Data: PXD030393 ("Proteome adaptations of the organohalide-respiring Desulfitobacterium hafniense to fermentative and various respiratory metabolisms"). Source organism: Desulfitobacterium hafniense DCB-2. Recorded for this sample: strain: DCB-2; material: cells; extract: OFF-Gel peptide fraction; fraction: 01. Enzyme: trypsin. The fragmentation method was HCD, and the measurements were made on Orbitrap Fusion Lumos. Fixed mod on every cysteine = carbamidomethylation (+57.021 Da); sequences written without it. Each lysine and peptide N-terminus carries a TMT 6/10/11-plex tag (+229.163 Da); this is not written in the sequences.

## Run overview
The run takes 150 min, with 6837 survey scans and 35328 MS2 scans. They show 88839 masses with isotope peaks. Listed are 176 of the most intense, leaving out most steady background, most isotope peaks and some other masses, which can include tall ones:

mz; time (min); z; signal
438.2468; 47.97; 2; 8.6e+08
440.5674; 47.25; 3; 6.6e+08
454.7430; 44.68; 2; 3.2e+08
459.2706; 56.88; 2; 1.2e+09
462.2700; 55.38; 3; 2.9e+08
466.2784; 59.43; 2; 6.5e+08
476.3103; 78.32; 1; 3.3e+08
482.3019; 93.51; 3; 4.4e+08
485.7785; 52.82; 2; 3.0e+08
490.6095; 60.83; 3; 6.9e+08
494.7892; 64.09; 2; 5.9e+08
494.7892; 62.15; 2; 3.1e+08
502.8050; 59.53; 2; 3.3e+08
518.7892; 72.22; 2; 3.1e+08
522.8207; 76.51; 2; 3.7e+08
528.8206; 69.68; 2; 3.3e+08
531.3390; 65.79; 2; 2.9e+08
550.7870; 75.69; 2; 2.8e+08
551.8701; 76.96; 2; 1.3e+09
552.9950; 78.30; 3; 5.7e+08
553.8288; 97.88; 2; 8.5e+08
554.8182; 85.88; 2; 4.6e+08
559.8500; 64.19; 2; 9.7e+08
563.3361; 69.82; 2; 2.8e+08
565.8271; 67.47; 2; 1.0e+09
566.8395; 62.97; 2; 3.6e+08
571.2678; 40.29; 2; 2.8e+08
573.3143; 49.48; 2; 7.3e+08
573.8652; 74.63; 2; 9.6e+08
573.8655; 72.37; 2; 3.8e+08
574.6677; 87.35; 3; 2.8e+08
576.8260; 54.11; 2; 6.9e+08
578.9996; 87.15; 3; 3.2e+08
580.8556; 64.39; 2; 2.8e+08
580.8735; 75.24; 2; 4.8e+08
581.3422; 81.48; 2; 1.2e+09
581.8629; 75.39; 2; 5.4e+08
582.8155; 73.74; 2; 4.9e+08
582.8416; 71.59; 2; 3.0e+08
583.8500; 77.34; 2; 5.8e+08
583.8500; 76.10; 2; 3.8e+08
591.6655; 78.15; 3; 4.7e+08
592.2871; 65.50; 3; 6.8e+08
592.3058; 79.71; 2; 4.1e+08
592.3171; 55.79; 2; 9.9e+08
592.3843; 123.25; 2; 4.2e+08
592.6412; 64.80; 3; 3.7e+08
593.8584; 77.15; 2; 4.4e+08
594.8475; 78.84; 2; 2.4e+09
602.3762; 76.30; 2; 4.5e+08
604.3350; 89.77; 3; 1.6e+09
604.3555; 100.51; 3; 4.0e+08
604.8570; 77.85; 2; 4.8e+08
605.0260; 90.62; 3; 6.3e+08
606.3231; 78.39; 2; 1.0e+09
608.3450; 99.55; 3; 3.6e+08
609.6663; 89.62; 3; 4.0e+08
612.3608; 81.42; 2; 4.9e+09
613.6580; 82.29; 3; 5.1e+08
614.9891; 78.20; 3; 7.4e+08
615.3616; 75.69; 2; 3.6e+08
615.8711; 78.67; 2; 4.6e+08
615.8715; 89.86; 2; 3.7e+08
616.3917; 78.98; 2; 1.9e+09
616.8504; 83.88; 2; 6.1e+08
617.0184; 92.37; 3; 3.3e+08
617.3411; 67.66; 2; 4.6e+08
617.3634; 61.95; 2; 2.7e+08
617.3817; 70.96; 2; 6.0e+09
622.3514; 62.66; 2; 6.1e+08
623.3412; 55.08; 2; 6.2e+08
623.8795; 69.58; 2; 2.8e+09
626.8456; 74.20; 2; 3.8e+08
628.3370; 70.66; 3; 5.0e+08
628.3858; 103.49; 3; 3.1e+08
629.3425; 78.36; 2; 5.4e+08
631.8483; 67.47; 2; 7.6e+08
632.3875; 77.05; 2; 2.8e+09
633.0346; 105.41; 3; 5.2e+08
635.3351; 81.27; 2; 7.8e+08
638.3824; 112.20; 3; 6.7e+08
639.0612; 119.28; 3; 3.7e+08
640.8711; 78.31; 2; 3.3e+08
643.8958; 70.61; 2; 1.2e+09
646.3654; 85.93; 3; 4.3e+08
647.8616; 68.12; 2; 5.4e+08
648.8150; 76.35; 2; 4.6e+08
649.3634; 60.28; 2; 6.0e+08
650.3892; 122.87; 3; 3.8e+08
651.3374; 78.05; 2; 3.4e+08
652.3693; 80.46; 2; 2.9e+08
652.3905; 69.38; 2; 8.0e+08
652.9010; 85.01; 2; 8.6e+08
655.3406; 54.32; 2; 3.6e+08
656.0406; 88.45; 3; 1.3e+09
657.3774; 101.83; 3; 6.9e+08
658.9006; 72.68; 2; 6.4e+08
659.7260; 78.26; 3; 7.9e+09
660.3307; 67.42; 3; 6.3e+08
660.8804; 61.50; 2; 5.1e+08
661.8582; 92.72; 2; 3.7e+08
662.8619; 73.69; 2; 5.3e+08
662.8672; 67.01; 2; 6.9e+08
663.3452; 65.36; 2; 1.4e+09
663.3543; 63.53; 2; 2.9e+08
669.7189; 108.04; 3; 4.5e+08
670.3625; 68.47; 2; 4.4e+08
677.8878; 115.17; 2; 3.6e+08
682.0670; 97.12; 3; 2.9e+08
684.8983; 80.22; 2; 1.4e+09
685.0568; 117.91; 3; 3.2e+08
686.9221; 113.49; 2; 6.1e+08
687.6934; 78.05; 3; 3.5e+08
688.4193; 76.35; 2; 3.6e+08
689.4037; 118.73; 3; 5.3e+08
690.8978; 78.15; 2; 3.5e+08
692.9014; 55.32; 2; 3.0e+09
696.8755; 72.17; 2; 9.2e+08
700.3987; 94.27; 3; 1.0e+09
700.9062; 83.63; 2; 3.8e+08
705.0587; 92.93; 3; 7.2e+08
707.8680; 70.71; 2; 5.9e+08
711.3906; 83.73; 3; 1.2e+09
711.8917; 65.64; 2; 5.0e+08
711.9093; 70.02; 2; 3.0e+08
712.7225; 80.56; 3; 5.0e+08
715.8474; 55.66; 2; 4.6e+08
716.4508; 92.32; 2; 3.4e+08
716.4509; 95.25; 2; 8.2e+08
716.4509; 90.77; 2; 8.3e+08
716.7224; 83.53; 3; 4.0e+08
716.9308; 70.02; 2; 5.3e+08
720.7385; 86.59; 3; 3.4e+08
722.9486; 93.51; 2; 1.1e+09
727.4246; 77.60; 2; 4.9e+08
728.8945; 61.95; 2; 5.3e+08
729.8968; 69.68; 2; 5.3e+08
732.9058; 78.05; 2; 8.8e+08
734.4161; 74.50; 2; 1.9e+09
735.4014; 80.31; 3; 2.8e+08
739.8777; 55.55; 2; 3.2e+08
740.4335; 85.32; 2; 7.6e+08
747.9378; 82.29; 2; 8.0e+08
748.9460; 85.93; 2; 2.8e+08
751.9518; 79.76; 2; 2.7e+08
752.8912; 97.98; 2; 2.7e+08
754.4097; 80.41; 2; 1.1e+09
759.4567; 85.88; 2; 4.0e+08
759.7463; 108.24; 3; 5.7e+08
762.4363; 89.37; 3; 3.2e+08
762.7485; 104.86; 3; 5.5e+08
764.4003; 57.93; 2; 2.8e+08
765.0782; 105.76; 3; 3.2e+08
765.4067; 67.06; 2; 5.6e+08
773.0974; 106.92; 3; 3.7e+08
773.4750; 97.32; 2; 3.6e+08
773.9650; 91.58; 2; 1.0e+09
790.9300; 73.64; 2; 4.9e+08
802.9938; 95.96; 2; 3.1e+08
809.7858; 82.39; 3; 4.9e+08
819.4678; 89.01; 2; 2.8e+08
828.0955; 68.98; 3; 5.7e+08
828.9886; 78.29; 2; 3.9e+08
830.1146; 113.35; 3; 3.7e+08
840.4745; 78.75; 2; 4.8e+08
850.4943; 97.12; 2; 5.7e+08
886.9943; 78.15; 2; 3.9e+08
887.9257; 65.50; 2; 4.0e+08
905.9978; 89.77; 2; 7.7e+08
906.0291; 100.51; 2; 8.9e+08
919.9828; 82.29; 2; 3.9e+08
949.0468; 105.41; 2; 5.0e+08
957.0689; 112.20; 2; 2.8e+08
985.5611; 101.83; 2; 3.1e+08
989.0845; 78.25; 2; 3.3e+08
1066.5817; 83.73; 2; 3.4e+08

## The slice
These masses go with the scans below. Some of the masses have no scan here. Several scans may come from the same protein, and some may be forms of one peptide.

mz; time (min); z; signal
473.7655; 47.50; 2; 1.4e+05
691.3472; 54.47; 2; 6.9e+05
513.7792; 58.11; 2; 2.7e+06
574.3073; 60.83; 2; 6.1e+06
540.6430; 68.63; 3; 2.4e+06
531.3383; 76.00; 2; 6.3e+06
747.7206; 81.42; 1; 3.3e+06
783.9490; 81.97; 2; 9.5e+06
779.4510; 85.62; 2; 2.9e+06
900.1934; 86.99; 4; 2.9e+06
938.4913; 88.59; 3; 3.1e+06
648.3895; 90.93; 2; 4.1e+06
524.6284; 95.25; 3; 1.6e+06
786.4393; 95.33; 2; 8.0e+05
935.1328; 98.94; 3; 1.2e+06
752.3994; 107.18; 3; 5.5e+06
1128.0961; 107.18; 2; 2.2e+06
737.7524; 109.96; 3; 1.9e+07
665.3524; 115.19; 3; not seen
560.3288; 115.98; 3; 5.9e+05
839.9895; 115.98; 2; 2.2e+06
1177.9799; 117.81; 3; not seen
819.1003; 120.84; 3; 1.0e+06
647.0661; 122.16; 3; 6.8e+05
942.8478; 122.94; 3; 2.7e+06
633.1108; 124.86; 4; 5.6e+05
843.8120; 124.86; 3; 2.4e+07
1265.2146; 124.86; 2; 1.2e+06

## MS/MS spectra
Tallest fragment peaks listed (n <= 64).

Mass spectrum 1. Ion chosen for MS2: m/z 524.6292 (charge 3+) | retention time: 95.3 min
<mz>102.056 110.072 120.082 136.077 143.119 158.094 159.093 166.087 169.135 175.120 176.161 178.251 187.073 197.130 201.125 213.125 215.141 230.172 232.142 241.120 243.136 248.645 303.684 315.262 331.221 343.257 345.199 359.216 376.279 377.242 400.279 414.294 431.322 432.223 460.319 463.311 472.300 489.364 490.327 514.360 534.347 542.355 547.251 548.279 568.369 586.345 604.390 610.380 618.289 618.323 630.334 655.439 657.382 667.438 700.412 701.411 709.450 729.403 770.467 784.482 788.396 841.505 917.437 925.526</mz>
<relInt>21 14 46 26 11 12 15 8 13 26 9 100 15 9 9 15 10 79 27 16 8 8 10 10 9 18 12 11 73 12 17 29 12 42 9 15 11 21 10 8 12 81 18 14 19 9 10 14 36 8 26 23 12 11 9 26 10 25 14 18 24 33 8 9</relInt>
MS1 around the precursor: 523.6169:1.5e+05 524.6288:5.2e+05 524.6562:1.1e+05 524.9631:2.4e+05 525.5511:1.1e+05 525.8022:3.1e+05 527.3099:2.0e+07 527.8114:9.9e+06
Plausible peptides:
1. LAQLEGLADAEGR [confident, 99%]
Protein: ABC3 transporter permease protein domain-containing protein (Dhaf_4677, B8FXS3)
Fragment annotation: [(102.056, "imm E"), (158.094, "y1-NH3"), (175.120, "y1"), (230.172, "tag ion"), (232.142, "y2"), (315.262, "a1"), (343.257, "b1"), (414.294, "b2"), (432.223, "y4"), (514.360, "a3"), (542.355, "b3"), (547.251, "y5"), (618.289, "y6"), (655.439, "b4"), (784.482, "b5"), (788.396, "y8"), (841.505, "b6"), (917.437, "y9")]

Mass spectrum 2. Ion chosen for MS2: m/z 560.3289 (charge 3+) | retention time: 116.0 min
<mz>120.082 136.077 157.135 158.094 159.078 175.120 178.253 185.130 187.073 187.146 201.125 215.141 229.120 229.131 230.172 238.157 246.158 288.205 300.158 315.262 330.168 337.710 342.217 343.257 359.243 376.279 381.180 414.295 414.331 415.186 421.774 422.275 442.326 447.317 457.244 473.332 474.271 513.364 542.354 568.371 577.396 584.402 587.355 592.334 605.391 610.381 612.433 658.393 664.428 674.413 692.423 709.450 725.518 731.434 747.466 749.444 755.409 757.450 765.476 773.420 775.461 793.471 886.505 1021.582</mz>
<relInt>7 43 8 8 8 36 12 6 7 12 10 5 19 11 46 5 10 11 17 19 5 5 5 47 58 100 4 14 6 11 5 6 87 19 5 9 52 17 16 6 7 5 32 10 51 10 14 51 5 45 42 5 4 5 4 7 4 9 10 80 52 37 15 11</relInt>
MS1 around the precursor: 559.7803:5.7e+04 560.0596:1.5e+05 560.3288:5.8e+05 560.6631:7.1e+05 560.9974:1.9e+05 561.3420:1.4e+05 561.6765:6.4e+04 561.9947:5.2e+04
Plausible peptides:
1. IVYSTLDALDLAR [confident, 99%]
Protein: Hydrogenase expression/formation protein HypD (Dhaf_3634, B8FQW4)
Fragment annotation: [(136.077, "imm Y"), (157.135, "internal-AL-CO"), (158.094, "y1-NH3"), (159.078, "internal-DA-CO"), (175.120, "y1"), (185.130, "internal-AL"), (187.073, "internal-DA"), (187.146, "internal-TL-CO"), (201.125, "internal-LD-CO"), (215.141, "internal-TL"), (229.120, "internal-LD"), (229.131, "y2-NH3"), (230.172, "tag ion"), (246.158, "y2"), (300.158, "internal-LDA"), (315.262, "a1"), (330.168, "internal-TLD"), (342.217, "y3-NH3"), (343.257, "b1"), (359.243, "y3"), (414.331, "a2"), (415.186, "internal-DALD"), (442.326, "b2"), (457.244, "y4-NH3"), (474.271, "y4"), (577.396, "a3"), (587.355, "y5"), (605.391, "b3"), (658.393, "y6"), (664.428, "a4"), (674.413, "b4-H2O"), (692.423, "b4"), (755.409, "y7-H2O"), (765.476, "a5"), (773.420, "y7"), (775.461, "b5-H2O"), (793.471, "b5"), (886.505, "y8"), (1021.582, "b7")]

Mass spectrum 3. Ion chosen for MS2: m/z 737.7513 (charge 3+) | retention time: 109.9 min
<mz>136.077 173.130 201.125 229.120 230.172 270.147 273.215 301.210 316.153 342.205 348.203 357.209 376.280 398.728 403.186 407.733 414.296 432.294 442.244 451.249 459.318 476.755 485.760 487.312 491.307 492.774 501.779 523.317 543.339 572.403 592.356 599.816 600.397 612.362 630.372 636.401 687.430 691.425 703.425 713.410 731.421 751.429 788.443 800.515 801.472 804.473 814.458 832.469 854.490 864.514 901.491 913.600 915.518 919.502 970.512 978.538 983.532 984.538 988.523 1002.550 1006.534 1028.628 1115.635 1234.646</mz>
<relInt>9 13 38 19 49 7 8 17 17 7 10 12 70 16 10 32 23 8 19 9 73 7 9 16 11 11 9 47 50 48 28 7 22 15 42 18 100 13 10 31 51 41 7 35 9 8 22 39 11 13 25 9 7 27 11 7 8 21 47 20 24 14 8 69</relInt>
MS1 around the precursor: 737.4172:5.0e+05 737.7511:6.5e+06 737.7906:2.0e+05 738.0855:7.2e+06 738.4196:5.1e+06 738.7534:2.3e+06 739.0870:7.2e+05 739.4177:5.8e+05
Plausible peptides:
1. ALESTTSSLDLLDIM(+15.99)K [confident, 99%]
Protein: Formate dehydrogenase (Dhaf_1509, B8FP36)
Fragment annotation: [(173.130, "internal-SL-CO"), (201.125, "internal-SL"), (229.120, "internal-LD"), (230.172, "tag ion"), (273.215, "a1"), (301.210, "b1"), (316.153, "internal-SLD"), (342.205, "internal-LDL"), (376.280, "y1"), (403.186, "internal-SSLD"), (414.296, "b2"), (459.318, "y2-CH4SO"), (523.317, "y2"), (543.339, "b3"), (572.403, "y3-CH4SO"), (612.362, "b4-H2O"), (630.372, "b4"), (636.401, "y3"), (687.430, "y4-CH4SO"), (703.425, "a5"), (713.410, "b5-H2O"), (731.421, "b5"), (751.429, "y4"), (800.515, "y5-CH4SO"), (804.473, "a6"), (814.458, "b6-H2O"), (832.469, "b6"), (864.514, "y5"), (901.491, "b7-H2O"), (913.600, "y6-CH4SO"), (919.502, "b7"), (978.538, "a8"), (988.523, "b8-H2O"), (1006.534, "b8"), (1028.628, "y7-CH4SO"), (1234.646, "b10")]

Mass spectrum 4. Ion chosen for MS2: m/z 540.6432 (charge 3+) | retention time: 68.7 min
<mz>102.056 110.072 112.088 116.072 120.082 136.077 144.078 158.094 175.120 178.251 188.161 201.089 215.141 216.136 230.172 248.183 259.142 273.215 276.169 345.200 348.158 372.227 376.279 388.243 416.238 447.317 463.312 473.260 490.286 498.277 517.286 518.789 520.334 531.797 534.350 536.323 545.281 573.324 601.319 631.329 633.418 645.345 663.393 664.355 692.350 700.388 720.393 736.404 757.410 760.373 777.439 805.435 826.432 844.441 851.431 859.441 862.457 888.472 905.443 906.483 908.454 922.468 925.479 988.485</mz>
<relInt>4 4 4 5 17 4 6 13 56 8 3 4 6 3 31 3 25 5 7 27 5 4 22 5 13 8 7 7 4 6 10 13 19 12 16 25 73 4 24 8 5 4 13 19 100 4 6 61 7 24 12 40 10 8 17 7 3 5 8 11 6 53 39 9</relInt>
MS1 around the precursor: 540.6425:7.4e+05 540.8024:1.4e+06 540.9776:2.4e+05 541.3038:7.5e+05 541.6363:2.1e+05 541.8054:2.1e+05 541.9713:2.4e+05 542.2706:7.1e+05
Plausible peptides:
1. DAGQVGSIESAK [confident, 99%]
Protein: ABC3 transporter permease protein domain-containing protein (Dhaf_4677, B8FXS3)
Fragment annotation: [(102.056, "imm E"), (230.172, "tag ion"), (345.200, "b1"), (376.279, "y1"), (388.243, "a2"), (416.238, "b2"), (447.317, "y2"), (473.260, "b3"), (534.350, "y3"), (573.324, "a4"), (601.319, "b4"), (663.393, "y4"), (700.388, "b5"), (757.410, "b6"), (826.432, "b7-H2O"), (844.441, "b7")]

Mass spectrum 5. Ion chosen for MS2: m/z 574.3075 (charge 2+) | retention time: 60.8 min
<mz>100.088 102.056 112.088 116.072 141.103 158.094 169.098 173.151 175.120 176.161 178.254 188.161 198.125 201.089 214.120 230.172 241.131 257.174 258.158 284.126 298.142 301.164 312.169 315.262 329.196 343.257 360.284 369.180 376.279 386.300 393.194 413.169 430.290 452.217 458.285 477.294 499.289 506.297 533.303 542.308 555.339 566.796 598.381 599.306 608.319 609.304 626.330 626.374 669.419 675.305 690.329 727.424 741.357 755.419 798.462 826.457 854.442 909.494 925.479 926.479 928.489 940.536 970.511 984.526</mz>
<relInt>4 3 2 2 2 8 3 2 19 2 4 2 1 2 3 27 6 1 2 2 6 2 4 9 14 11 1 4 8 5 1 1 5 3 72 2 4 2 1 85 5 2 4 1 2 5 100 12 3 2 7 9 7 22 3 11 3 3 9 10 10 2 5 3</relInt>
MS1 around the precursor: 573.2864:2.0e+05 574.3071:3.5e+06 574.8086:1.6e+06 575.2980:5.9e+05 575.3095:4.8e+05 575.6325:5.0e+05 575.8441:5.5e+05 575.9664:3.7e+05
Plausible peptides:
1. LDPAEAM(+15.99)R [confident, 99%]
Protein: ABC3 transporter permease protein domain-containing protein (Dhaf_4677, B8FXS3)
Fragment annotation: [(102.056, "imm E"), (112.088, "imm R-NH3"), (158.094, "y1-NH3"), (175.120, "y1"), (230.172, "tag ion"), (258.158, "y2-CH4SO"), (284.126, "internal-DPA"), (298.142, "internal-PAE"), (315.262, "a1"), (329.196, "y3-CH4SO"), (343.257, "b1"), (369.180, "internal-PAEA"), (393.194, "y3"), (413.169, "internal-DPAE"), (430.290, "a2"), (458.285, "b2"), (542.308, "precursor-CH4SO++"), (555.339, "b3"), (598.381, "a4"), (626.330, "y6-CH4SO"), (626.374, "b4"), (690.329, "y6"), (727.424, "a5"), (741.357, "y7-CH4SO"), (755.419, "b5"), (798.462, "a6"), (826.457, "b6"), (909.494, "b7-CH4SO")]

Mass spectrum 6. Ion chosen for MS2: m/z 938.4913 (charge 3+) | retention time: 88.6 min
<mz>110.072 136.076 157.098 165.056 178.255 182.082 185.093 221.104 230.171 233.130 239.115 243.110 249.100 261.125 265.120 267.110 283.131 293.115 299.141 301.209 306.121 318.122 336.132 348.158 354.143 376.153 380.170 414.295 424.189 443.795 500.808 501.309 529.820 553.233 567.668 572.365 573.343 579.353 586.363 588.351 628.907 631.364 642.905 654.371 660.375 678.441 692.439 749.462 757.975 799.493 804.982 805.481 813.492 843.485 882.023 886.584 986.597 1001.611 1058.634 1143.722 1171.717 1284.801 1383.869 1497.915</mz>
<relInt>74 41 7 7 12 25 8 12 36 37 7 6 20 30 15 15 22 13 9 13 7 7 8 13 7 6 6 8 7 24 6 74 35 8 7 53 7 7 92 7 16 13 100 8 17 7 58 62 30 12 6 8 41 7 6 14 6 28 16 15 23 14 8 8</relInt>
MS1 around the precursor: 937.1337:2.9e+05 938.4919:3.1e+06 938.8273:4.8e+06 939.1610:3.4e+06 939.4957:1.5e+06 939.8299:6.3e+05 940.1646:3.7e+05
Plausible peptides:
1. ALKDDGILVNQHESPYYETY [confident, 99%]
Protein: Polyamine aminopropyltransferase (speE, B8FZG7)
Fragment annotation: [(110.072, "imm H"), (136.076, "imm Y"), (157.098, "internal-SP-CO"), (182.082, "y1"), (185.093, "internal-SP"), (230.171, "tag ion"), (233.130, "internal-PY-CO"), (239.115, "internal-HE-CO"), (243.110, "internal-NQ"), (249.100, "internal-HE-H2O"), (261.125, "internal-PY"), (265.120, "y2-H2O"), (267.110, "internal-HE"), (283.131, "y2"), (293.115, "internal-YE"), (301.209, "b1"), (336.132, "internal-HES-H2O"), (348.158, "internal-SPY"), (354.143, "internal-HES"), (380.170, "internal-NQH"), (414.295, "b2"), (424.189, "internal-PYY"), (443.795, "b4++"), (501.309, "b5++"), (529.820, "b6++"), (553.233, "internal-PYYE"), (586.363, "b7++"), (642.905, "b8++"), (692.439, "b9++"), (749.462, "b10++"), (804.982, "b11-NH3++"), (805.481, "b11-NH3++ iso1"), (813.492, "b11++"), (882.023, "b12++"), (886.584, "b4"), (1001.611, "b5"), (1058.634, "b6"), (1143.722, "a7"), (1171.717, "b7"), (1284.801, "b8"), (1383.869, "b9"), (1497.915, "b10")]

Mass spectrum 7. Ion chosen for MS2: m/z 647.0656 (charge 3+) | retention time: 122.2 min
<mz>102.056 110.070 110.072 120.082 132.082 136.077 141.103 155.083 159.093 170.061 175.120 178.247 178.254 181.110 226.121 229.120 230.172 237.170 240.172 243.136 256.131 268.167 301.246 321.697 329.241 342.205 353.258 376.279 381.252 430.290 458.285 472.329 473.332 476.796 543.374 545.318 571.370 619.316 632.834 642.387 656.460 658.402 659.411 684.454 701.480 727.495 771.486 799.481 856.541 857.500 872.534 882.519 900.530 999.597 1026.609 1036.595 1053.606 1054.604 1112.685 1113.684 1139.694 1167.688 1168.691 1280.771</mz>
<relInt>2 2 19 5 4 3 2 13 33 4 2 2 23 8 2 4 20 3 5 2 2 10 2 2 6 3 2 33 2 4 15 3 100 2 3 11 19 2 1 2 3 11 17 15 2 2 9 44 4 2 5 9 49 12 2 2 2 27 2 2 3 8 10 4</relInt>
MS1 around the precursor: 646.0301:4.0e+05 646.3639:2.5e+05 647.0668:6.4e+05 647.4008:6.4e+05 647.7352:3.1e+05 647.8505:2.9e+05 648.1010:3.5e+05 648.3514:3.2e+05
Plausible peptides:
1. VELLDTPGLLWPK [confident, 99%]
Protein: Ribosome biogenesis GTPase A (Dhaf_3753, B8FRK9)
Fragment annotation: [(102.056, "imm E"), (155.083, "internal-PG"), (159.093, "imm W"), (229.120, "internal-LD"), (230.172, "tag ion"), (237.170, "y2++"), (243.136, "internal-EL"), (256.131, "internal-TPG"), (268.167, "internal-PGL"), (301.246, "a1"), (321.697, "y3-NH3++"), (329.241, "b1"), (342.205, "internal-LLD"), (376.279, "y1"), (381.252, "internal-PGLL"), (430.290, "a2"), (458.285, "b2"), (473.332, "y2"), (543.374, "a3"), (571.370, "b3"), (642.387, "y3-NH3"), (656.460, "a4"), (659.411, "y3"), (684.454, "b4"), (771.486, "a5"), (799.481, "b5"), (872.534, "a6"), (882.519, "b6-H2O"), (900.530, "b6"), (1026.609, "a8"), (1036.595, "b8-H2O"), (1054.604, "b8"), (1139.694, "a9"), (1167.688, "b9"), (1168.691, "b9 iso1"), (1280.771, "b10")]

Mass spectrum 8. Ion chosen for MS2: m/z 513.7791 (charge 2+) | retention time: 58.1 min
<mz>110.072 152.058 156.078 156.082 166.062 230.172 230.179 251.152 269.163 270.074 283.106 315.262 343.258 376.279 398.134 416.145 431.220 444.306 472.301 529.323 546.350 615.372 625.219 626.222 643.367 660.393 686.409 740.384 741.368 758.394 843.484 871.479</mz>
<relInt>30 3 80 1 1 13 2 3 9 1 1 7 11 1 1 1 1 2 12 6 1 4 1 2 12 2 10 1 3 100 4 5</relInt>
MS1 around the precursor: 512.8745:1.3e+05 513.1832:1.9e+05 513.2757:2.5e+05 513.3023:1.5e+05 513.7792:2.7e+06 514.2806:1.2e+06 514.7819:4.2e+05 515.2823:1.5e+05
Plausible peptides:
1. IEGNDIH [confident, 99%]
Protein: Formate dehydrogenase (Dhaf_1509, B8FP36)
Fragment annotation: [(110.072, "imm H"), (156.078, "y1"), (230.172, "tag ion"), (251.152, "y2-H2O"), (269.163, "y2"), (315.262, "a1"), (343.258, "b1"), (416.145, "internal-EGND"), (444.306, "a2"), (472.301, "b2"), (529.323, "b3"), (615.372, "a4"), (643.367, "b4"), (740.384, "b5-H2O"), (741.368, "b5-NH3"), (758.394, "b5"), (843.484, "a6"), (871.479, "b6")]

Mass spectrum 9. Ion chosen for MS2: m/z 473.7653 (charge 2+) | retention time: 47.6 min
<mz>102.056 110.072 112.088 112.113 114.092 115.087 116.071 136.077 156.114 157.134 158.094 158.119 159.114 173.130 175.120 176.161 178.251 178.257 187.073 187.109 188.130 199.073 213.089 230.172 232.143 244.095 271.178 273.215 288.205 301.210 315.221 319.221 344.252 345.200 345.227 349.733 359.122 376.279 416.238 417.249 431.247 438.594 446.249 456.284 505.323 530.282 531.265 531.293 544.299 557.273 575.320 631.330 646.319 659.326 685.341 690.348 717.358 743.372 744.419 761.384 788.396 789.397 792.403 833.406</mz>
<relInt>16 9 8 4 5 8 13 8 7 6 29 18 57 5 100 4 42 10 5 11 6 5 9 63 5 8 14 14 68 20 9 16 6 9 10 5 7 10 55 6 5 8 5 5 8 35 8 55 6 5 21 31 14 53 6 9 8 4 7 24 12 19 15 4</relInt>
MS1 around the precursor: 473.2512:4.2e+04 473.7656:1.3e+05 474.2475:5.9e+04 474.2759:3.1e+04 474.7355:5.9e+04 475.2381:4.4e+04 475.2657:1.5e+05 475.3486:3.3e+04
Plausible peptides: unassigned

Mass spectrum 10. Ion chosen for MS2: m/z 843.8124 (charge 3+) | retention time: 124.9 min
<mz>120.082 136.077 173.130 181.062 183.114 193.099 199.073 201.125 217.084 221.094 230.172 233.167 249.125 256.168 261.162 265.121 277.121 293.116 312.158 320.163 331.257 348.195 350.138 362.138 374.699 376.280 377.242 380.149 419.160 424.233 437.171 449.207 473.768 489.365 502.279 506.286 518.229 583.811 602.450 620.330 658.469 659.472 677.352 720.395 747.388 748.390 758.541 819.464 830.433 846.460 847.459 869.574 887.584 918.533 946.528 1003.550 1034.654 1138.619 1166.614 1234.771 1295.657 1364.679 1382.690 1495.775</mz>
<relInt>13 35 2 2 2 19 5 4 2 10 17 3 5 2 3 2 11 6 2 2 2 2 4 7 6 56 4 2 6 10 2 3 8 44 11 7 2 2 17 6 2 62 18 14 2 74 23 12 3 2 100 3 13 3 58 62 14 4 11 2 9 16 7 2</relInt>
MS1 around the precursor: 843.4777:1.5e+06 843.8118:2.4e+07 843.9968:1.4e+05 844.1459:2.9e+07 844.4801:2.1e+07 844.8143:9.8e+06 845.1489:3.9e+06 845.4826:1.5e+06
Plausible peptides:
1. FENGAVVGYESLFEVGLIK [confident, 99%]
Protein: Large ribosomal subunit protein uL15 (rplO, B8G1Y5)
Fragment annotation: [(120.082, "imm F"), (136.077, "imm Y"), (173.130, "internal-SL-CO"), (183.114, "internal-SL-H2O"), (193.099, "internal-GY-CO"), (199.073, "internal-ES-H2O"), (201.125, "internal-SL"), (217.084, "internal-ES"), (221.094, "internal-GY"), (230.172, "tag ion"), (233.167, "internal-LF-CO"), (249.125, "internal-FE-CO"), (256.168, "internal-VVG"), (261.162, "internal-LF"), (265.121, "internal-YE-CO"), (277.121, "internal-FE"), (293.116, "internal-YE"), (320.163, "internal-VGY"), (348.195, "internal-SLF"), (350.138, "internal-GYE"), (362.138, "internal-YES-H2O"), (376.280, "y1"), (377.242, "b1"), (380.149, "internal-YES"), (437.171, "internal-GYES"), (449.207, "internal-VGYE"), (489.365, "y2"), (506.286, "b2"), (602.450, "y3"), (620.330, "b3"), (659.472, "y4"), (677.352, "b4"), (720.395, "a5"), (748.390, "b5"), (758.541, "y5"), (819.464, "a6"), (830.433, "b6-NH3"), (847.459, "b6"), (869.574, "y6-H2O"), (887.584, "y6"), (918.533, "y15-NH3++"), (946.528, "b7"), (1003.550, "b8"), (1034.654, "y7"), (1138.619, "a9"), (1166.614, "b9"), (1234.771, "y9"), (1295.657, "b10"), (1364.679, "b11-H2O"), (1382.690, "b11"), (1495.775, "b12")]

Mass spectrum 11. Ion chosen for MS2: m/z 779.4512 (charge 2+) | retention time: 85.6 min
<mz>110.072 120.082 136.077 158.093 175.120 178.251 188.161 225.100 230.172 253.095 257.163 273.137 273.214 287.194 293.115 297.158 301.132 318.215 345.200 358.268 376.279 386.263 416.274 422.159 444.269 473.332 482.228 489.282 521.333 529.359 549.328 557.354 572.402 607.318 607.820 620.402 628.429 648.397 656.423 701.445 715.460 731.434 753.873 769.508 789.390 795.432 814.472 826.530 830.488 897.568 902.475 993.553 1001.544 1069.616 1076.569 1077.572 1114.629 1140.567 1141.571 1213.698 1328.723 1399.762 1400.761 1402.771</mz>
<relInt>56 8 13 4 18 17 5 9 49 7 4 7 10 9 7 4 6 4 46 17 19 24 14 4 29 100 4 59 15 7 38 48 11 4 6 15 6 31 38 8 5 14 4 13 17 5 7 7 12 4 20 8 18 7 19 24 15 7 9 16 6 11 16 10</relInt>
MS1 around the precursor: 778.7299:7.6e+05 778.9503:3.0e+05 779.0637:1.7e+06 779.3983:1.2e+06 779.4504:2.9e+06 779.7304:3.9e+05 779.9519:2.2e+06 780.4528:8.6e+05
Plausible peptides:
1. DVLVIGAGDGGTVR [confident, 99%]
Protein: Polyamine aminopropyltransferase (speE, B8FZG7)
Fragment annotation: [(158.093, "y1-NH3"), (175.120, "y1"), (230.172, "tag ion"), (257.163, "y2-NH3"), (345.200, "b1"), (416.274, "a2"), (444.269, "b2"), (489.282, "y5"), (529.359, "a3"), (557.354, "b3"), (628.429, "a4"), (656.423, "b4"), (769.508, "b5"), (789.390, "y9"), (826.530, "b6"), (897.568, "b7"), (902.475, "y10"), (1001.544, "y11"), (1069.616, "b9"), (1114.629, "y12"), (1213.698, "y13")]
Further peaks fit a co-eluting peptide: GVYVM(+15.99)M(+15.99)FDHYEEVPK (3+), giving y1 376.279, b2 386.263, y2 473.332, b3 549.328, y3 572.402, b4 648.397, y4 701.445, b5 795.432, y5 830.488, y6 993.553

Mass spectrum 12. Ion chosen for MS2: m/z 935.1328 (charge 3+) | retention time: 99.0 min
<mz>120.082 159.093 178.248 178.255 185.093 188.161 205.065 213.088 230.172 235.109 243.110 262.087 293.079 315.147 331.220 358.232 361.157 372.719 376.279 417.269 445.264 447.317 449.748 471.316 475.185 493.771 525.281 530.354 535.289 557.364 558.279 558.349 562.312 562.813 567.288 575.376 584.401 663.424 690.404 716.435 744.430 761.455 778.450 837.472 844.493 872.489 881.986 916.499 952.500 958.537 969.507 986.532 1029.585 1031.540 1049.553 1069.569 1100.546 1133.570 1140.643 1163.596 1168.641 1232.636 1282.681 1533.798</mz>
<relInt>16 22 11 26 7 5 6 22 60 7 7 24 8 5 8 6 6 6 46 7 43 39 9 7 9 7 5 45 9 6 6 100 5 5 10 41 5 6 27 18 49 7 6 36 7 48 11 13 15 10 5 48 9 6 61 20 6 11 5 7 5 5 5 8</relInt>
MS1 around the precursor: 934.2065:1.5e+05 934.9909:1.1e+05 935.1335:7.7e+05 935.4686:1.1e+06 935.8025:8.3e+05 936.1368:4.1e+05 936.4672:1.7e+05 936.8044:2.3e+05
Plausible peptides:
1. TNIWQNM(+15.99)VGGM(+15.99)FNPDFDQAK [confident, 99%]
Protein: Formate dehydrogenase (Dhaf_1509, B8FP36)
Fragment annotation: [(120.082, "imm F"), (159.093, "imm W"), (185.093, "internal-PD-CO"), (205.065, "internal-GM(+15.99)"), (213.088, "internal-PD"), (230.172, "tag ion"), (243.110, "internal-QN"), (262.087, "internal-NM(+15.99)"), (315.147, "internal-WQ"), (331.220, "b1"), (361.157, "internal-NM(+15.99)V"), (376.279, "y1"), (417.269, "a2"), (445.264, "b2"), (447.317, "y2"), (475.185, "internal-PDFD"), (525.281, "y7++"), (530.354, "a3"), (557.364, "y3-H2O"), (558.349, "b3"), (575.376, "y3"), (690.404, "y4"), (716.435, "a4"), (744.430, "b4"), (837.472, "y5"), (844.493, "a5"), (872.489, "b5"), (952.500, "y6"), (958.537, "a6"), (969.507, "b6-NH3"), (986.532, "b6"), (1031.540, "y7-H2O"), (1049.553, "y7"), (1069.569, "b7-CH4SO"), (1133.570, "b7"), (1163.596, "y8"), (1168.641, "b8-CH4SO"), (1232.636, "b8"), (1282.681, "b10-CH4SO")]

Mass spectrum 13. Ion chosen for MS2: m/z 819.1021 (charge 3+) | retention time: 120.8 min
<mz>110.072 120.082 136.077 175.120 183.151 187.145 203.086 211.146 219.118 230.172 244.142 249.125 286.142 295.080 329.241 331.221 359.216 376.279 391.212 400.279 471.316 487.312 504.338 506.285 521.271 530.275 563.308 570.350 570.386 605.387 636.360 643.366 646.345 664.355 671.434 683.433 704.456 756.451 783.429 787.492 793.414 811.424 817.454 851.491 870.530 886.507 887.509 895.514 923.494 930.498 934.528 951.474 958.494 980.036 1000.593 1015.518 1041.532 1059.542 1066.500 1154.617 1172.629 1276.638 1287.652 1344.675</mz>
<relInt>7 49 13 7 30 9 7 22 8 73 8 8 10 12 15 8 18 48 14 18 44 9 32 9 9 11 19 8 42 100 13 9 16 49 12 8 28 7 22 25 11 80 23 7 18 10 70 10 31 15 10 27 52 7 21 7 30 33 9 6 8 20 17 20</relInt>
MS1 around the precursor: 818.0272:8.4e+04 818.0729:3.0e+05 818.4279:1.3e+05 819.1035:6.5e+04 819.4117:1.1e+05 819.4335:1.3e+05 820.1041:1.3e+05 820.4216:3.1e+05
Plausible peptides:
1. EFGTFFTLDGLM(+15.99)M(+15.99)VTQK [confident, 99%]
Protein: Polyamine aminopropyltransferase (speE, B8FZG7)
Fragment annotation: [(120.082, "imm F"), (230.172, "tag ion"), (249.125, "internal-TF"), (286.142, "internal-LDG"), (295.080, "internal-M(+15.99)M(+15.99)"), (331.221, "a1"), (359.216, "b1"), (376.279, "y1"), (487.312, "y2-NH3"), (504.338, "y2"), (506.285, "b2"), (563.308, "b3"), (605.387, "y3"), (636.360, "a4"), (646.345, "b4-H2O"), (664.355, "b4"), (704.456, "y4"), (783.429, "a5"), (787.492, "y5-CH4SO"), (793.414, "b5-H2O"), (811.424, "b5"), (851.491, "y5"), (930.498, "a6"), (934.528, "y6-CH4SO"), (958.494, "b6"), (1041.532, "b7-H2O"), (1059.542, "b7"), (1154.617, "b8-H2O"), (1172.629, "b8"), (1287.652, "b9"), (1344.675, "b10")]

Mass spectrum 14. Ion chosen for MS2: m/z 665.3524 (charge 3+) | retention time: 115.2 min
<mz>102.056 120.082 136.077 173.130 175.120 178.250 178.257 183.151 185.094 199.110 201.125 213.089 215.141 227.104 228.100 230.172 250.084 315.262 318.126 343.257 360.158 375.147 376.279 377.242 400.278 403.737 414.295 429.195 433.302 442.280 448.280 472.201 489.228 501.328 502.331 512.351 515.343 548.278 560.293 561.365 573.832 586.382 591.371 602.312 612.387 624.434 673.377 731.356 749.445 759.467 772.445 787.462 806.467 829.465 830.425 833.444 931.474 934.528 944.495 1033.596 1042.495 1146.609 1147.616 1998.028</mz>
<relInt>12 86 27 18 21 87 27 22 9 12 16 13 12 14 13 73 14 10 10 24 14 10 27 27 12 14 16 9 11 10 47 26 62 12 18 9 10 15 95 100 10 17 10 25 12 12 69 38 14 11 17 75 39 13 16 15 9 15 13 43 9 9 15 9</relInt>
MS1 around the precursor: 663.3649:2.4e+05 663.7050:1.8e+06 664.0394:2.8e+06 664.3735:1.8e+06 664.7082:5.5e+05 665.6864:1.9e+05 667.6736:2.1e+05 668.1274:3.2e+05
Plausible peptides:
1. FALPEFETVEIPGCR [confident, 99%]
Protein: Hydrogenase expression/formation protein HypD (Dhaf_3634, B8FQW4)
Fragment annotation: [(102.056, "imm E"), (120.082, "imm F"), (175.120, "y1"), (230.172, "tag ion"), (318.126, "y2-NH3"), (375.147, "y3-NH3"), (377.242, "b1"), (448.280, "b2"), (472.201, "y4-NH3"), (489.228, "y4"), (561.365, "b3"), (602.312, "y5"), (731.356, "y6"), (759.467, "a5"), (787.462, "b5"), (830.425, "y7"), (931.474, "y8"), (934.528, "b6"), (1146.609, "b8-H2O")]

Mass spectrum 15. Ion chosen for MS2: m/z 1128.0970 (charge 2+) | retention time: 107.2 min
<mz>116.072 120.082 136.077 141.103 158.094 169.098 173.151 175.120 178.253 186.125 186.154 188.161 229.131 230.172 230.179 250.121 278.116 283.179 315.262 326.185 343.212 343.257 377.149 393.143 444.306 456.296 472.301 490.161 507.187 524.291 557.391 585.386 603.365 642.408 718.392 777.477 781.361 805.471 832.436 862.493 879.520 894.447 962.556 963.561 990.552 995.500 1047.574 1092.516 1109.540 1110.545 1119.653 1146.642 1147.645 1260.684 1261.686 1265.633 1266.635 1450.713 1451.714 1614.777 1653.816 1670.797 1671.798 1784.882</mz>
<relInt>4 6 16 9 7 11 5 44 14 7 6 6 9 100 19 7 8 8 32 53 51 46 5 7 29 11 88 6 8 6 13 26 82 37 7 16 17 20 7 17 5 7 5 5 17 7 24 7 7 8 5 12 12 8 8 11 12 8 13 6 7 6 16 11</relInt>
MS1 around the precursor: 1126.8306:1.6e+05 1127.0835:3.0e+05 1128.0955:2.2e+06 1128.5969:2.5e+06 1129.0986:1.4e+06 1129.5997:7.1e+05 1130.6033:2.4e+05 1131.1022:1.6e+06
Plausible peptides:
1. LELGYGQGVNYNDFIPAR [confident, 99%]
Protein: Formate dehydrogenase (Dhaf_1509, B8FP36)
Fragment annotation: [(120.082, "imm F"), (136.077, "imm Y"), (141.103, "internal-PA-CO"), (158.094, "y1-NH3"), (169.098, "internal-PA"), (175.120, "y1"), (229.131, "y2-NH3"), (230.172, "tag ion"), (250.121, "internal-NY-CO"), (278.116, "internal-NY"), (315.262, "a1"), (326.185, "y3-NH3"), (343.212, "y3"), (343.257, "b1"), (377.149, "internal-NDF"), (393.143, "internal-YND"), (444.306, "a2"), (456.296, "y4"), (472.301, "b2"), (507.187, "internal-NYND"), (557.391, "a3"), (585.386, "b3"), (603.365, "y5"), (642.408, "b4"), (718.392, "y6"), (777.477, "a5"), (805.471, "b5"), (832.436, "y7"), (862.493, "b6"), (962.556, "a7"), (963.561, "a7 iso1"), (990.552, "b7"), (995.500, "y8"), (1047.574, "b8"), (1092.516, "y9-NH3"), (1109.540, "y9"), (1110.545, "y9 iso1"), (1146.642, "b9"), (1147.645, "b9 iso1"), (1260.684, "b10"), (1261.686, "b10 iso1"), (1265.633, "y11"), (1266.635, "y11 iso1"), (1450.713, "y13"), (1451.714, "y13 iso1"), (1670.797, "y15")]

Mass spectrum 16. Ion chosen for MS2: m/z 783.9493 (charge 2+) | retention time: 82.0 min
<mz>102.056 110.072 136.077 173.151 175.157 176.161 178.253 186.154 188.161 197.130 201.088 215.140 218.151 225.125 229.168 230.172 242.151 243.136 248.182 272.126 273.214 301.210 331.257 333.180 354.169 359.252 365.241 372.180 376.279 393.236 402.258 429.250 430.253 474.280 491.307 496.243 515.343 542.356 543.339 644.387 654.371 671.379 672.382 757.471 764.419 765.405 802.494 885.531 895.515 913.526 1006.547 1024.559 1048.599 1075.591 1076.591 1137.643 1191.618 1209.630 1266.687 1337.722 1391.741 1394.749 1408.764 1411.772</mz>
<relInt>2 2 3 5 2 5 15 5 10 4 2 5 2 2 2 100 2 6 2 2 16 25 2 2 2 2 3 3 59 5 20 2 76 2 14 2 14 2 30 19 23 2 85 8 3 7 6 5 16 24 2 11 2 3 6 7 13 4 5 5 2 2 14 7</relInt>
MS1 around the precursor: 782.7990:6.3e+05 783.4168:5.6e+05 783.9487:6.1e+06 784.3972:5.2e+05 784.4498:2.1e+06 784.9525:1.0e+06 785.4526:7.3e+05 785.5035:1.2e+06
Plausible peptides:
1. AEIEIQYDK [confident, 99%]
Protein: Hydrogenase expression/formation protein HypD (Dhaf_3634, B8FQW4)
Fragment annotation: [(102.056, "imm E"), (136.077, "imm Y"), (215.140, "internal-EI-CO"), (225.125, "internal-EI-H2O"), (230.172, "tag ion"), (242.151, "internal-IQ"), (243.136, "internal-EI"), (273.214, "a1"), (301.210, "b1"), (354.169, "internal-EIE-H2O"), (359.252, "y1-NH3"), (372.180, "internal-EIE"), (376.279, "y1"), (402.258, "a2"), (430.253, "b2"), (474.280, "y2-NH3"), (491.307, "y2"), (515.343, "a3"), (543.339, "b3"), (644.387, "a4"), (654.371, "y3"), (672.382, "b4"), (764.419, "y4-H2O"), (765.405, "y4-NH3"), (885.531, "a6"), (895.515, "y5"), (913.526, "b6"), (1006.547, "y6-H2O"), (1024.559, "y6"), (1048.599, "a7"), (1076.591, "b7"), (1137.643, "y7"), (1191.618, "b8"), (1266.687, "y8")]

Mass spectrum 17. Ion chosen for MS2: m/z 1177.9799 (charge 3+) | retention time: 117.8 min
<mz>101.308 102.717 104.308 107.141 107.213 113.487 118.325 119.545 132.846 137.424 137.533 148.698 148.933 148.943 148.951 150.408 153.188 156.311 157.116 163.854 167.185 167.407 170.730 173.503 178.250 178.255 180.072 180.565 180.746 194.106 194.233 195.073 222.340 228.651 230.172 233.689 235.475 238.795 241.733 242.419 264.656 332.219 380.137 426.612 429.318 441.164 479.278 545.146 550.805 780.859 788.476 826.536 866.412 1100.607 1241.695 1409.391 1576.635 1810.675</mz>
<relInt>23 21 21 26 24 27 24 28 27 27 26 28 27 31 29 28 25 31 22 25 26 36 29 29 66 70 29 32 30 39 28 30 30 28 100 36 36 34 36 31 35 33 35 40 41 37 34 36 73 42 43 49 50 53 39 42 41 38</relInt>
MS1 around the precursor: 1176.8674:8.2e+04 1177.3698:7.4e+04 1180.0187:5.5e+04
Plausible peptides: no peptide assigned

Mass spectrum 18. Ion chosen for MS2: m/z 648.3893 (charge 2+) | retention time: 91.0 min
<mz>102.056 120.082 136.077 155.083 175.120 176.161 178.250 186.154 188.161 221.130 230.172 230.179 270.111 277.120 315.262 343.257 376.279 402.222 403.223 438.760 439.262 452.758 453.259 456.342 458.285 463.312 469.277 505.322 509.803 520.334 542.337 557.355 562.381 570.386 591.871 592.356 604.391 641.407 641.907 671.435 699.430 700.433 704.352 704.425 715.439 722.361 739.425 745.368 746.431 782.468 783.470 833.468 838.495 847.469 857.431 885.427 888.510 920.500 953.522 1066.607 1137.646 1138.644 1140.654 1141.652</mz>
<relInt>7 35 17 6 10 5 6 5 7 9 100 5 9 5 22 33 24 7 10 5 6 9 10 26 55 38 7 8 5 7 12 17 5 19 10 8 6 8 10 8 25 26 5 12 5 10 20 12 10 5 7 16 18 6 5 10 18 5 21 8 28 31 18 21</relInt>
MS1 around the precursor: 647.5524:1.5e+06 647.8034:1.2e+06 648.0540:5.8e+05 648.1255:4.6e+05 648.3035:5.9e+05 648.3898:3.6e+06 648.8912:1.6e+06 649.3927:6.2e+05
Plausible peptides:
1. IDVFESK [confident, 99%]
Protein: Polyamine aminopropyltransferase (speE, B8FZG7)
Fragment annotation: [(102.056, "imm E"), (120.082, "imm F"), (230.172, "tag ion"), (315.262, "a1"), (343.257, "b1"), (376.279, "y1"), (458.285, "b2"), (463.312, "y2"), (557.355, "b3"), (592.356, "y3"), (704.425, "b4"), (739.425, "y4"), (833.468, "b5"), (838.495, "y5"), (920.500, "b6"), (953.522, "y6")]

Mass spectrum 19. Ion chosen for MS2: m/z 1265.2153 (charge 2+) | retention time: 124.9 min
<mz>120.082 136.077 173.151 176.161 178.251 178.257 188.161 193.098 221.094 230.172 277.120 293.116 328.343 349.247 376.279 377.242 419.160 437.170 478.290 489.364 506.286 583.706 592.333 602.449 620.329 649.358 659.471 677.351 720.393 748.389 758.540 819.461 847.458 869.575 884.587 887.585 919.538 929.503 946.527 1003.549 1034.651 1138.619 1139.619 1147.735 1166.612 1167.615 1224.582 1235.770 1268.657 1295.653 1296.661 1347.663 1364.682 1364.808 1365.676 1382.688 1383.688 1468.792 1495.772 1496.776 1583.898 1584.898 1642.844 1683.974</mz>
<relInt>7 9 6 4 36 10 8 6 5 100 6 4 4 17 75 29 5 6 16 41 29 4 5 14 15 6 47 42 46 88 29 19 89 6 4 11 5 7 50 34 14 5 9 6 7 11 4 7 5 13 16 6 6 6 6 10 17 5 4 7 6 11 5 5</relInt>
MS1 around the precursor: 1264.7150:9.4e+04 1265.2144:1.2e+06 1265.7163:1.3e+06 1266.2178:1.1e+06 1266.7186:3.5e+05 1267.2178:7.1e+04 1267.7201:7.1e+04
Same neutral mass as scan 10, at another charge and at about the same time. The peaks in common include scan 10's b12, y1, y2, y3, y4, y5, y6 and y7.
Plausible peptides:
1. FENGAVVGYESLFEVGLIK [confident, 99%]
Protein: Large ribosomal subunit protein uL15 (rplO, B8G1Y5)
Fragment annotation: [(120.082, "imm F"), (136.077, "imm Y"), (193.098, "internal-GY-CO"), (221.094, "internal-GY"), (230.172, "tag ion"), (277.120, "internal-FE"), (293.116, "internal-YE"), (349.247, "a1"), (376.279, "y1"), (377.242, "b1"), (437.170, "internal-GYES"), (478.290, "a2"), (489.364, "y2"), (506.286, "b2"), (592.333, "a3"), (602.449, "y3"), (620.329, "b3"), (649.358, "a4"), (659.471, "y4"), (677.351, "b4"), (720.393, "a5"), (748.389, "b5"), (758.540, "y5"), (819.461, "a6"), (847.458, "b6"), (869.575, "y6-H2O"), (887.585, "y6"), (929.503, "b7-NH3"), (946.527, "b7"), (1003.549, "b8"), (1034.651, "y7"), (1138.619, "a9"), (1147.735, "y8"), (1166.612, "b9"), (1295.653, "b10"), (1296.661, "b10 iso1"), (1364.682, "b11-H2O"), (1365.676, "b11-H2O iso1"), (1382.688, "b11"), (1383.688, "b11 iso1"), (1495.772, "b12"), (1496.776, "b12 iso1"), (1583.898, "y12"), (1584.898, "y12 iso1"), (1642.844, "b13")]

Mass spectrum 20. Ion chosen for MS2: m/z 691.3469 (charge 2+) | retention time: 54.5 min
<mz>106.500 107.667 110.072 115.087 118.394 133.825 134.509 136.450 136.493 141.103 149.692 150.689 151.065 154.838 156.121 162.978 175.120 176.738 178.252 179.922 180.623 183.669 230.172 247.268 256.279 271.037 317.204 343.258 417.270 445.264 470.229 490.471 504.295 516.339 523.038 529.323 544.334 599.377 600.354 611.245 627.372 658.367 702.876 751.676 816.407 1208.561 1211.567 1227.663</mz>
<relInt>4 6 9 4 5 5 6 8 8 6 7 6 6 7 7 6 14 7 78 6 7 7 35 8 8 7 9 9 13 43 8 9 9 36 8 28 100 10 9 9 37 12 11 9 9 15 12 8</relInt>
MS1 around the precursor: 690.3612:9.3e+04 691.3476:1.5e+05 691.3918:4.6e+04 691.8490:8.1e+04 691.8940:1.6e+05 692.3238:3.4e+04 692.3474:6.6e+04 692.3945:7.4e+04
Plausible peptides: unknown

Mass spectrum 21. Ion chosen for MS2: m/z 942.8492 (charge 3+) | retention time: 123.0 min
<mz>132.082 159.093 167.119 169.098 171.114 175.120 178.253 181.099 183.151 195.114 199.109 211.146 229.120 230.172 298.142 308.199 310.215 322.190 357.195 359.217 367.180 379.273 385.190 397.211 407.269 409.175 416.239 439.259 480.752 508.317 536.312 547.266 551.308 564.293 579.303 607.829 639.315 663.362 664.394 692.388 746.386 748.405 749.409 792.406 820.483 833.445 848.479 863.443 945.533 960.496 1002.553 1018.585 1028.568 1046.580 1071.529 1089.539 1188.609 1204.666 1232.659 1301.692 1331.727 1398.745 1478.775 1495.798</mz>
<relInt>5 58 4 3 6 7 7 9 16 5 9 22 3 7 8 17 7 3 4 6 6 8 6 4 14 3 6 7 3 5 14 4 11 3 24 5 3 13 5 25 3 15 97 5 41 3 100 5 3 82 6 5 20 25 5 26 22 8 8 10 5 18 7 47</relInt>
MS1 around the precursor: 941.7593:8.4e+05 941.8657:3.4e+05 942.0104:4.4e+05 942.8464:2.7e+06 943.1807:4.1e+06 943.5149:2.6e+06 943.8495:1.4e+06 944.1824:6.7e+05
Plausible peptides:
1. EGYLGVPTWVPPLVEPAEVNQFR [confident, 99%]
Protein: Formate dehydrogenase (Dhaf_1509, B8FP36)
Fragment annotation: [(159.093, "imm W"), (167.119, "internal-PP-CO"), (169.098, "internal-PA"), (171.114, "internal-LG"), (175.120, "y1"), (181.099, "internal-PT-H2O"), (183.151, "internal-PL-CO"), (195.114, "internal-PP"), (199.109, "internal-PT"), (211.146, "internal-PL"), (229.120, "internal-VE"), (230.172, "tag ion"), (298.142, "internal-EPA"), (308.199, "internal-PPL"), (310.215, "internal-PLV"), (322.190, "y2"), (359.217, "b1"), (367.180, "internal-PTW-H2O"), (385.190, "internal-PTW"), (397.211, "internal-VEPA"), (407.269, "internal-VPPL"), (416.239, "b2"), (439.259, "internal-PLVE"), (480.752, "y8++"), (536.312, "internal-PPLVE"), (547.266, "y4-NH3"), (551.308, "a3"), (564.293, "y4"), (579.303, "b3"), (639.315, "internal-PAEVNQ"), (663.362, "y5"), (664.394, "a4"), (692.388, "b4"), (748.405, "y13++"), (749.409, "b5"), (792.406, "y6"), (820.483, "a6"), (848.479, "b6"), (863.443, "y7"), (945.533, "b7"), (960.496, "y8"), (1018.585, "a8"), (1028.568, "b8-H2O"), (1046.580, "b8"), (1071.529, "y9-H2O"), (1089.539, "y9"), (1188.609, "y10"), (1204.666, "a9"), (1232.659, "b9"), (1301.692, "y11"), (1331.727, "b10"), (1398.745, "y12"), (1478.775, "y13-NH3"), (1495.798, "y13")]

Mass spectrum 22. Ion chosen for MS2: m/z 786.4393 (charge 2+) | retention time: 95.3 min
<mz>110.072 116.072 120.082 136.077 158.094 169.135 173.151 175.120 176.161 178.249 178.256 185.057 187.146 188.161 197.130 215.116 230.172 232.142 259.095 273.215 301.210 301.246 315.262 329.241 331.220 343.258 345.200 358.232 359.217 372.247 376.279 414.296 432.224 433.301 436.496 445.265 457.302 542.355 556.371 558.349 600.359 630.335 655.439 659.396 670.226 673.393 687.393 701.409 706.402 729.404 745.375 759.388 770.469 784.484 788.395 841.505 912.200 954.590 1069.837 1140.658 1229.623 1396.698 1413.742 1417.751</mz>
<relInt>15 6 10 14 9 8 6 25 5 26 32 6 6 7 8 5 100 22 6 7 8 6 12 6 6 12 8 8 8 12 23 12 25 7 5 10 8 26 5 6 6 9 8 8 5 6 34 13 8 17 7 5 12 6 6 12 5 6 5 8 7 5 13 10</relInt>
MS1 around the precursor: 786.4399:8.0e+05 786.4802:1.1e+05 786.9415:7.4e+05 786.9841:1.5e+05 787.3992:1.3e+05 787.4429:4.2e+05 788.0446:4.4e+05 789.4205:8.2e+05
The same neutral mass as scan 1, in a different charge state and at about the same time. Shared peaks include scan 1's b3, b4, b5, b6, y1, y2, y4 and y8.
Plausible peptides:
1. LAQLEGLADAEGR [confident, 99%]
Protein: ABC3 transporter permease protein domain-containing protein (Dhaf_4677, B8FXS3)
Fragment annotation: [(158.094, "y1-NH3"), (175.120, "y1"), (215.116, "y2-NH3"), (230.172, "tag ion"), (232.142, "y2"), (315.262, "a1"), (343.258, "b1"), (414.296, "b2"), (432.224, "y4"), (542.355, "b3"), (655.439, "b4"), (784.484, "b5"), (788.395, "y8"), (841.505, "b6"), (954.590, "b7"), (1140.658, "b9"), (1229.623, "y12")]

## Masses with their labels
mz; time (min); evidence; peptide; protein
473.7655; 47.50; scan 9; no label; -
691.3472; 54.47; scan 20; no label; -
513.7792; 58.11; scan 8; IEGNDIH; Formate dehydrogenase (B8FP36)
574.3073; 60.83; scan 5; LDPAEAM(+15.99)R; ABC3 transporter permease protein domain-containing protein (B8FXS3)
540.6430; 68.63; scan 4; DAGQVGSIESAK; ABC3 transporter permease protein domain-containing protein (B8FXS3)
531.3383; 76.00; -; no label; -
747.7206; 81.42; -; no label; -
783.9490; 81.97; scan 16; AEIEIQYDK; Hydrogenase expression/formation protein HypD (B8FQW4)
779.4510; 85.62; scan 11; DVLVIGAGDGGTVR; speE
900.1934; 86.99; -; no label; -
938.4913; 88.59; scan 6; ALKDDGILVNQHESPYYETY; speE
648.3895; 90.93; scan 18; IDVFESK; speE
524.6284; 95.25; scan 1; LAQLEGLADAEGR; ABC3 transporter permease protein domain-containing protein (B8FXS3)
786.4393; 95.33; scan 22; LAQLEGLADAEGR; ABC3 transporter permease protein domain-containing protein (B8FXS3)
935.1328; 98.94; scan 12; TNIWQNM(+15.99)VGGM(+15.99)FNPDFDQAK; Formate dehydrogenase (B8FP36)
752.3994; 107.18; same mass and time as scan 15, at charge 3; LELGYGQGVNYNDFIPAR; Formate dehydrogenase (B8FP36)
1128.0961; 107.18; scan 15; LELGYGQGVNYNDFIPAR; Formate dehydrogenase (B8FP36)
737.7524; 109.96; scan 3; ALESTTSSLDLLDIM(+15.99)K; Formate dehydrogenase (B8FP36)
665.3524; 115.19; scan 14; FALPEFETVEIPGCR; Hydrogenase expression/formation protein HypD (B8FQW4)
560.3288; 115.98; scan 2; IVYSTLDALDLAR; Hydrogenase expression/formation protein HypD (B8FQW4)
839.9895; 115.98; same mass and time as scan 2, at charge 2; IVYSTLDALDLAR; Hydrogenase expression/formation protein HypD (B8FQW4)
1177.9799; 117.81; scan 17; no label; -
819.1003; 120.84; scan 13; EFGTFFTLDGLM(+15.99)M(+15.99)VTQK; speE
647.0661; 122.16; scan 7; VELLDTPGLLWPK; Ribosome biogenesis GTPase A (B8FRK9)
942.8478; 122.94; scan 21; EGYLGVPTWVPPLVEPAEVNQFR; Formate dehydrogenase (B8FP36)
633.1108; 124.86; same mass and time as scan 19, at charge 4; FENGAVVGYESLFEVGLIK; rplO
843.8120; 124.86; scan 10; FENGAVVGYESLFEVGLIK; rplO
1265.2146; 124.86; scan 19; FENGAVVGYESLFEVGLIK; rplO

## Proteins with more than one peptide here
- Scans 1, 4, 5 and 22: 3 peptides of ABC3 transporter permease protein domain-containing protein (Dhaf_4677, B8FXS3). These scans cover residues 74-86, 387-394 and 636-647 of its 792 residues.
- Scans 2, 14 and 16: 3 peptides of Hydrogenase expression/formation protein HypD (Dhaf_3634, B8FQW4). These scans cover residues 117-129, 244-252 and 303-317 of its 367 residues.
- Scans 3, 8, 12, 15 and 21: 5 peptides of Formate dehydrogenase (Dhaf_1509, B8FP36). These scans cover residues 70-76, 177-196, 497-512, 584-606 and 693-710 of its 732 residues.
- Scans 6, 11, 13 and 18: 4 peptides of Polyamine aminopropyltransferase (speE, B8FZG7). These scans cover residues 33-56, 78-91 and 178-197 of its 284 residues.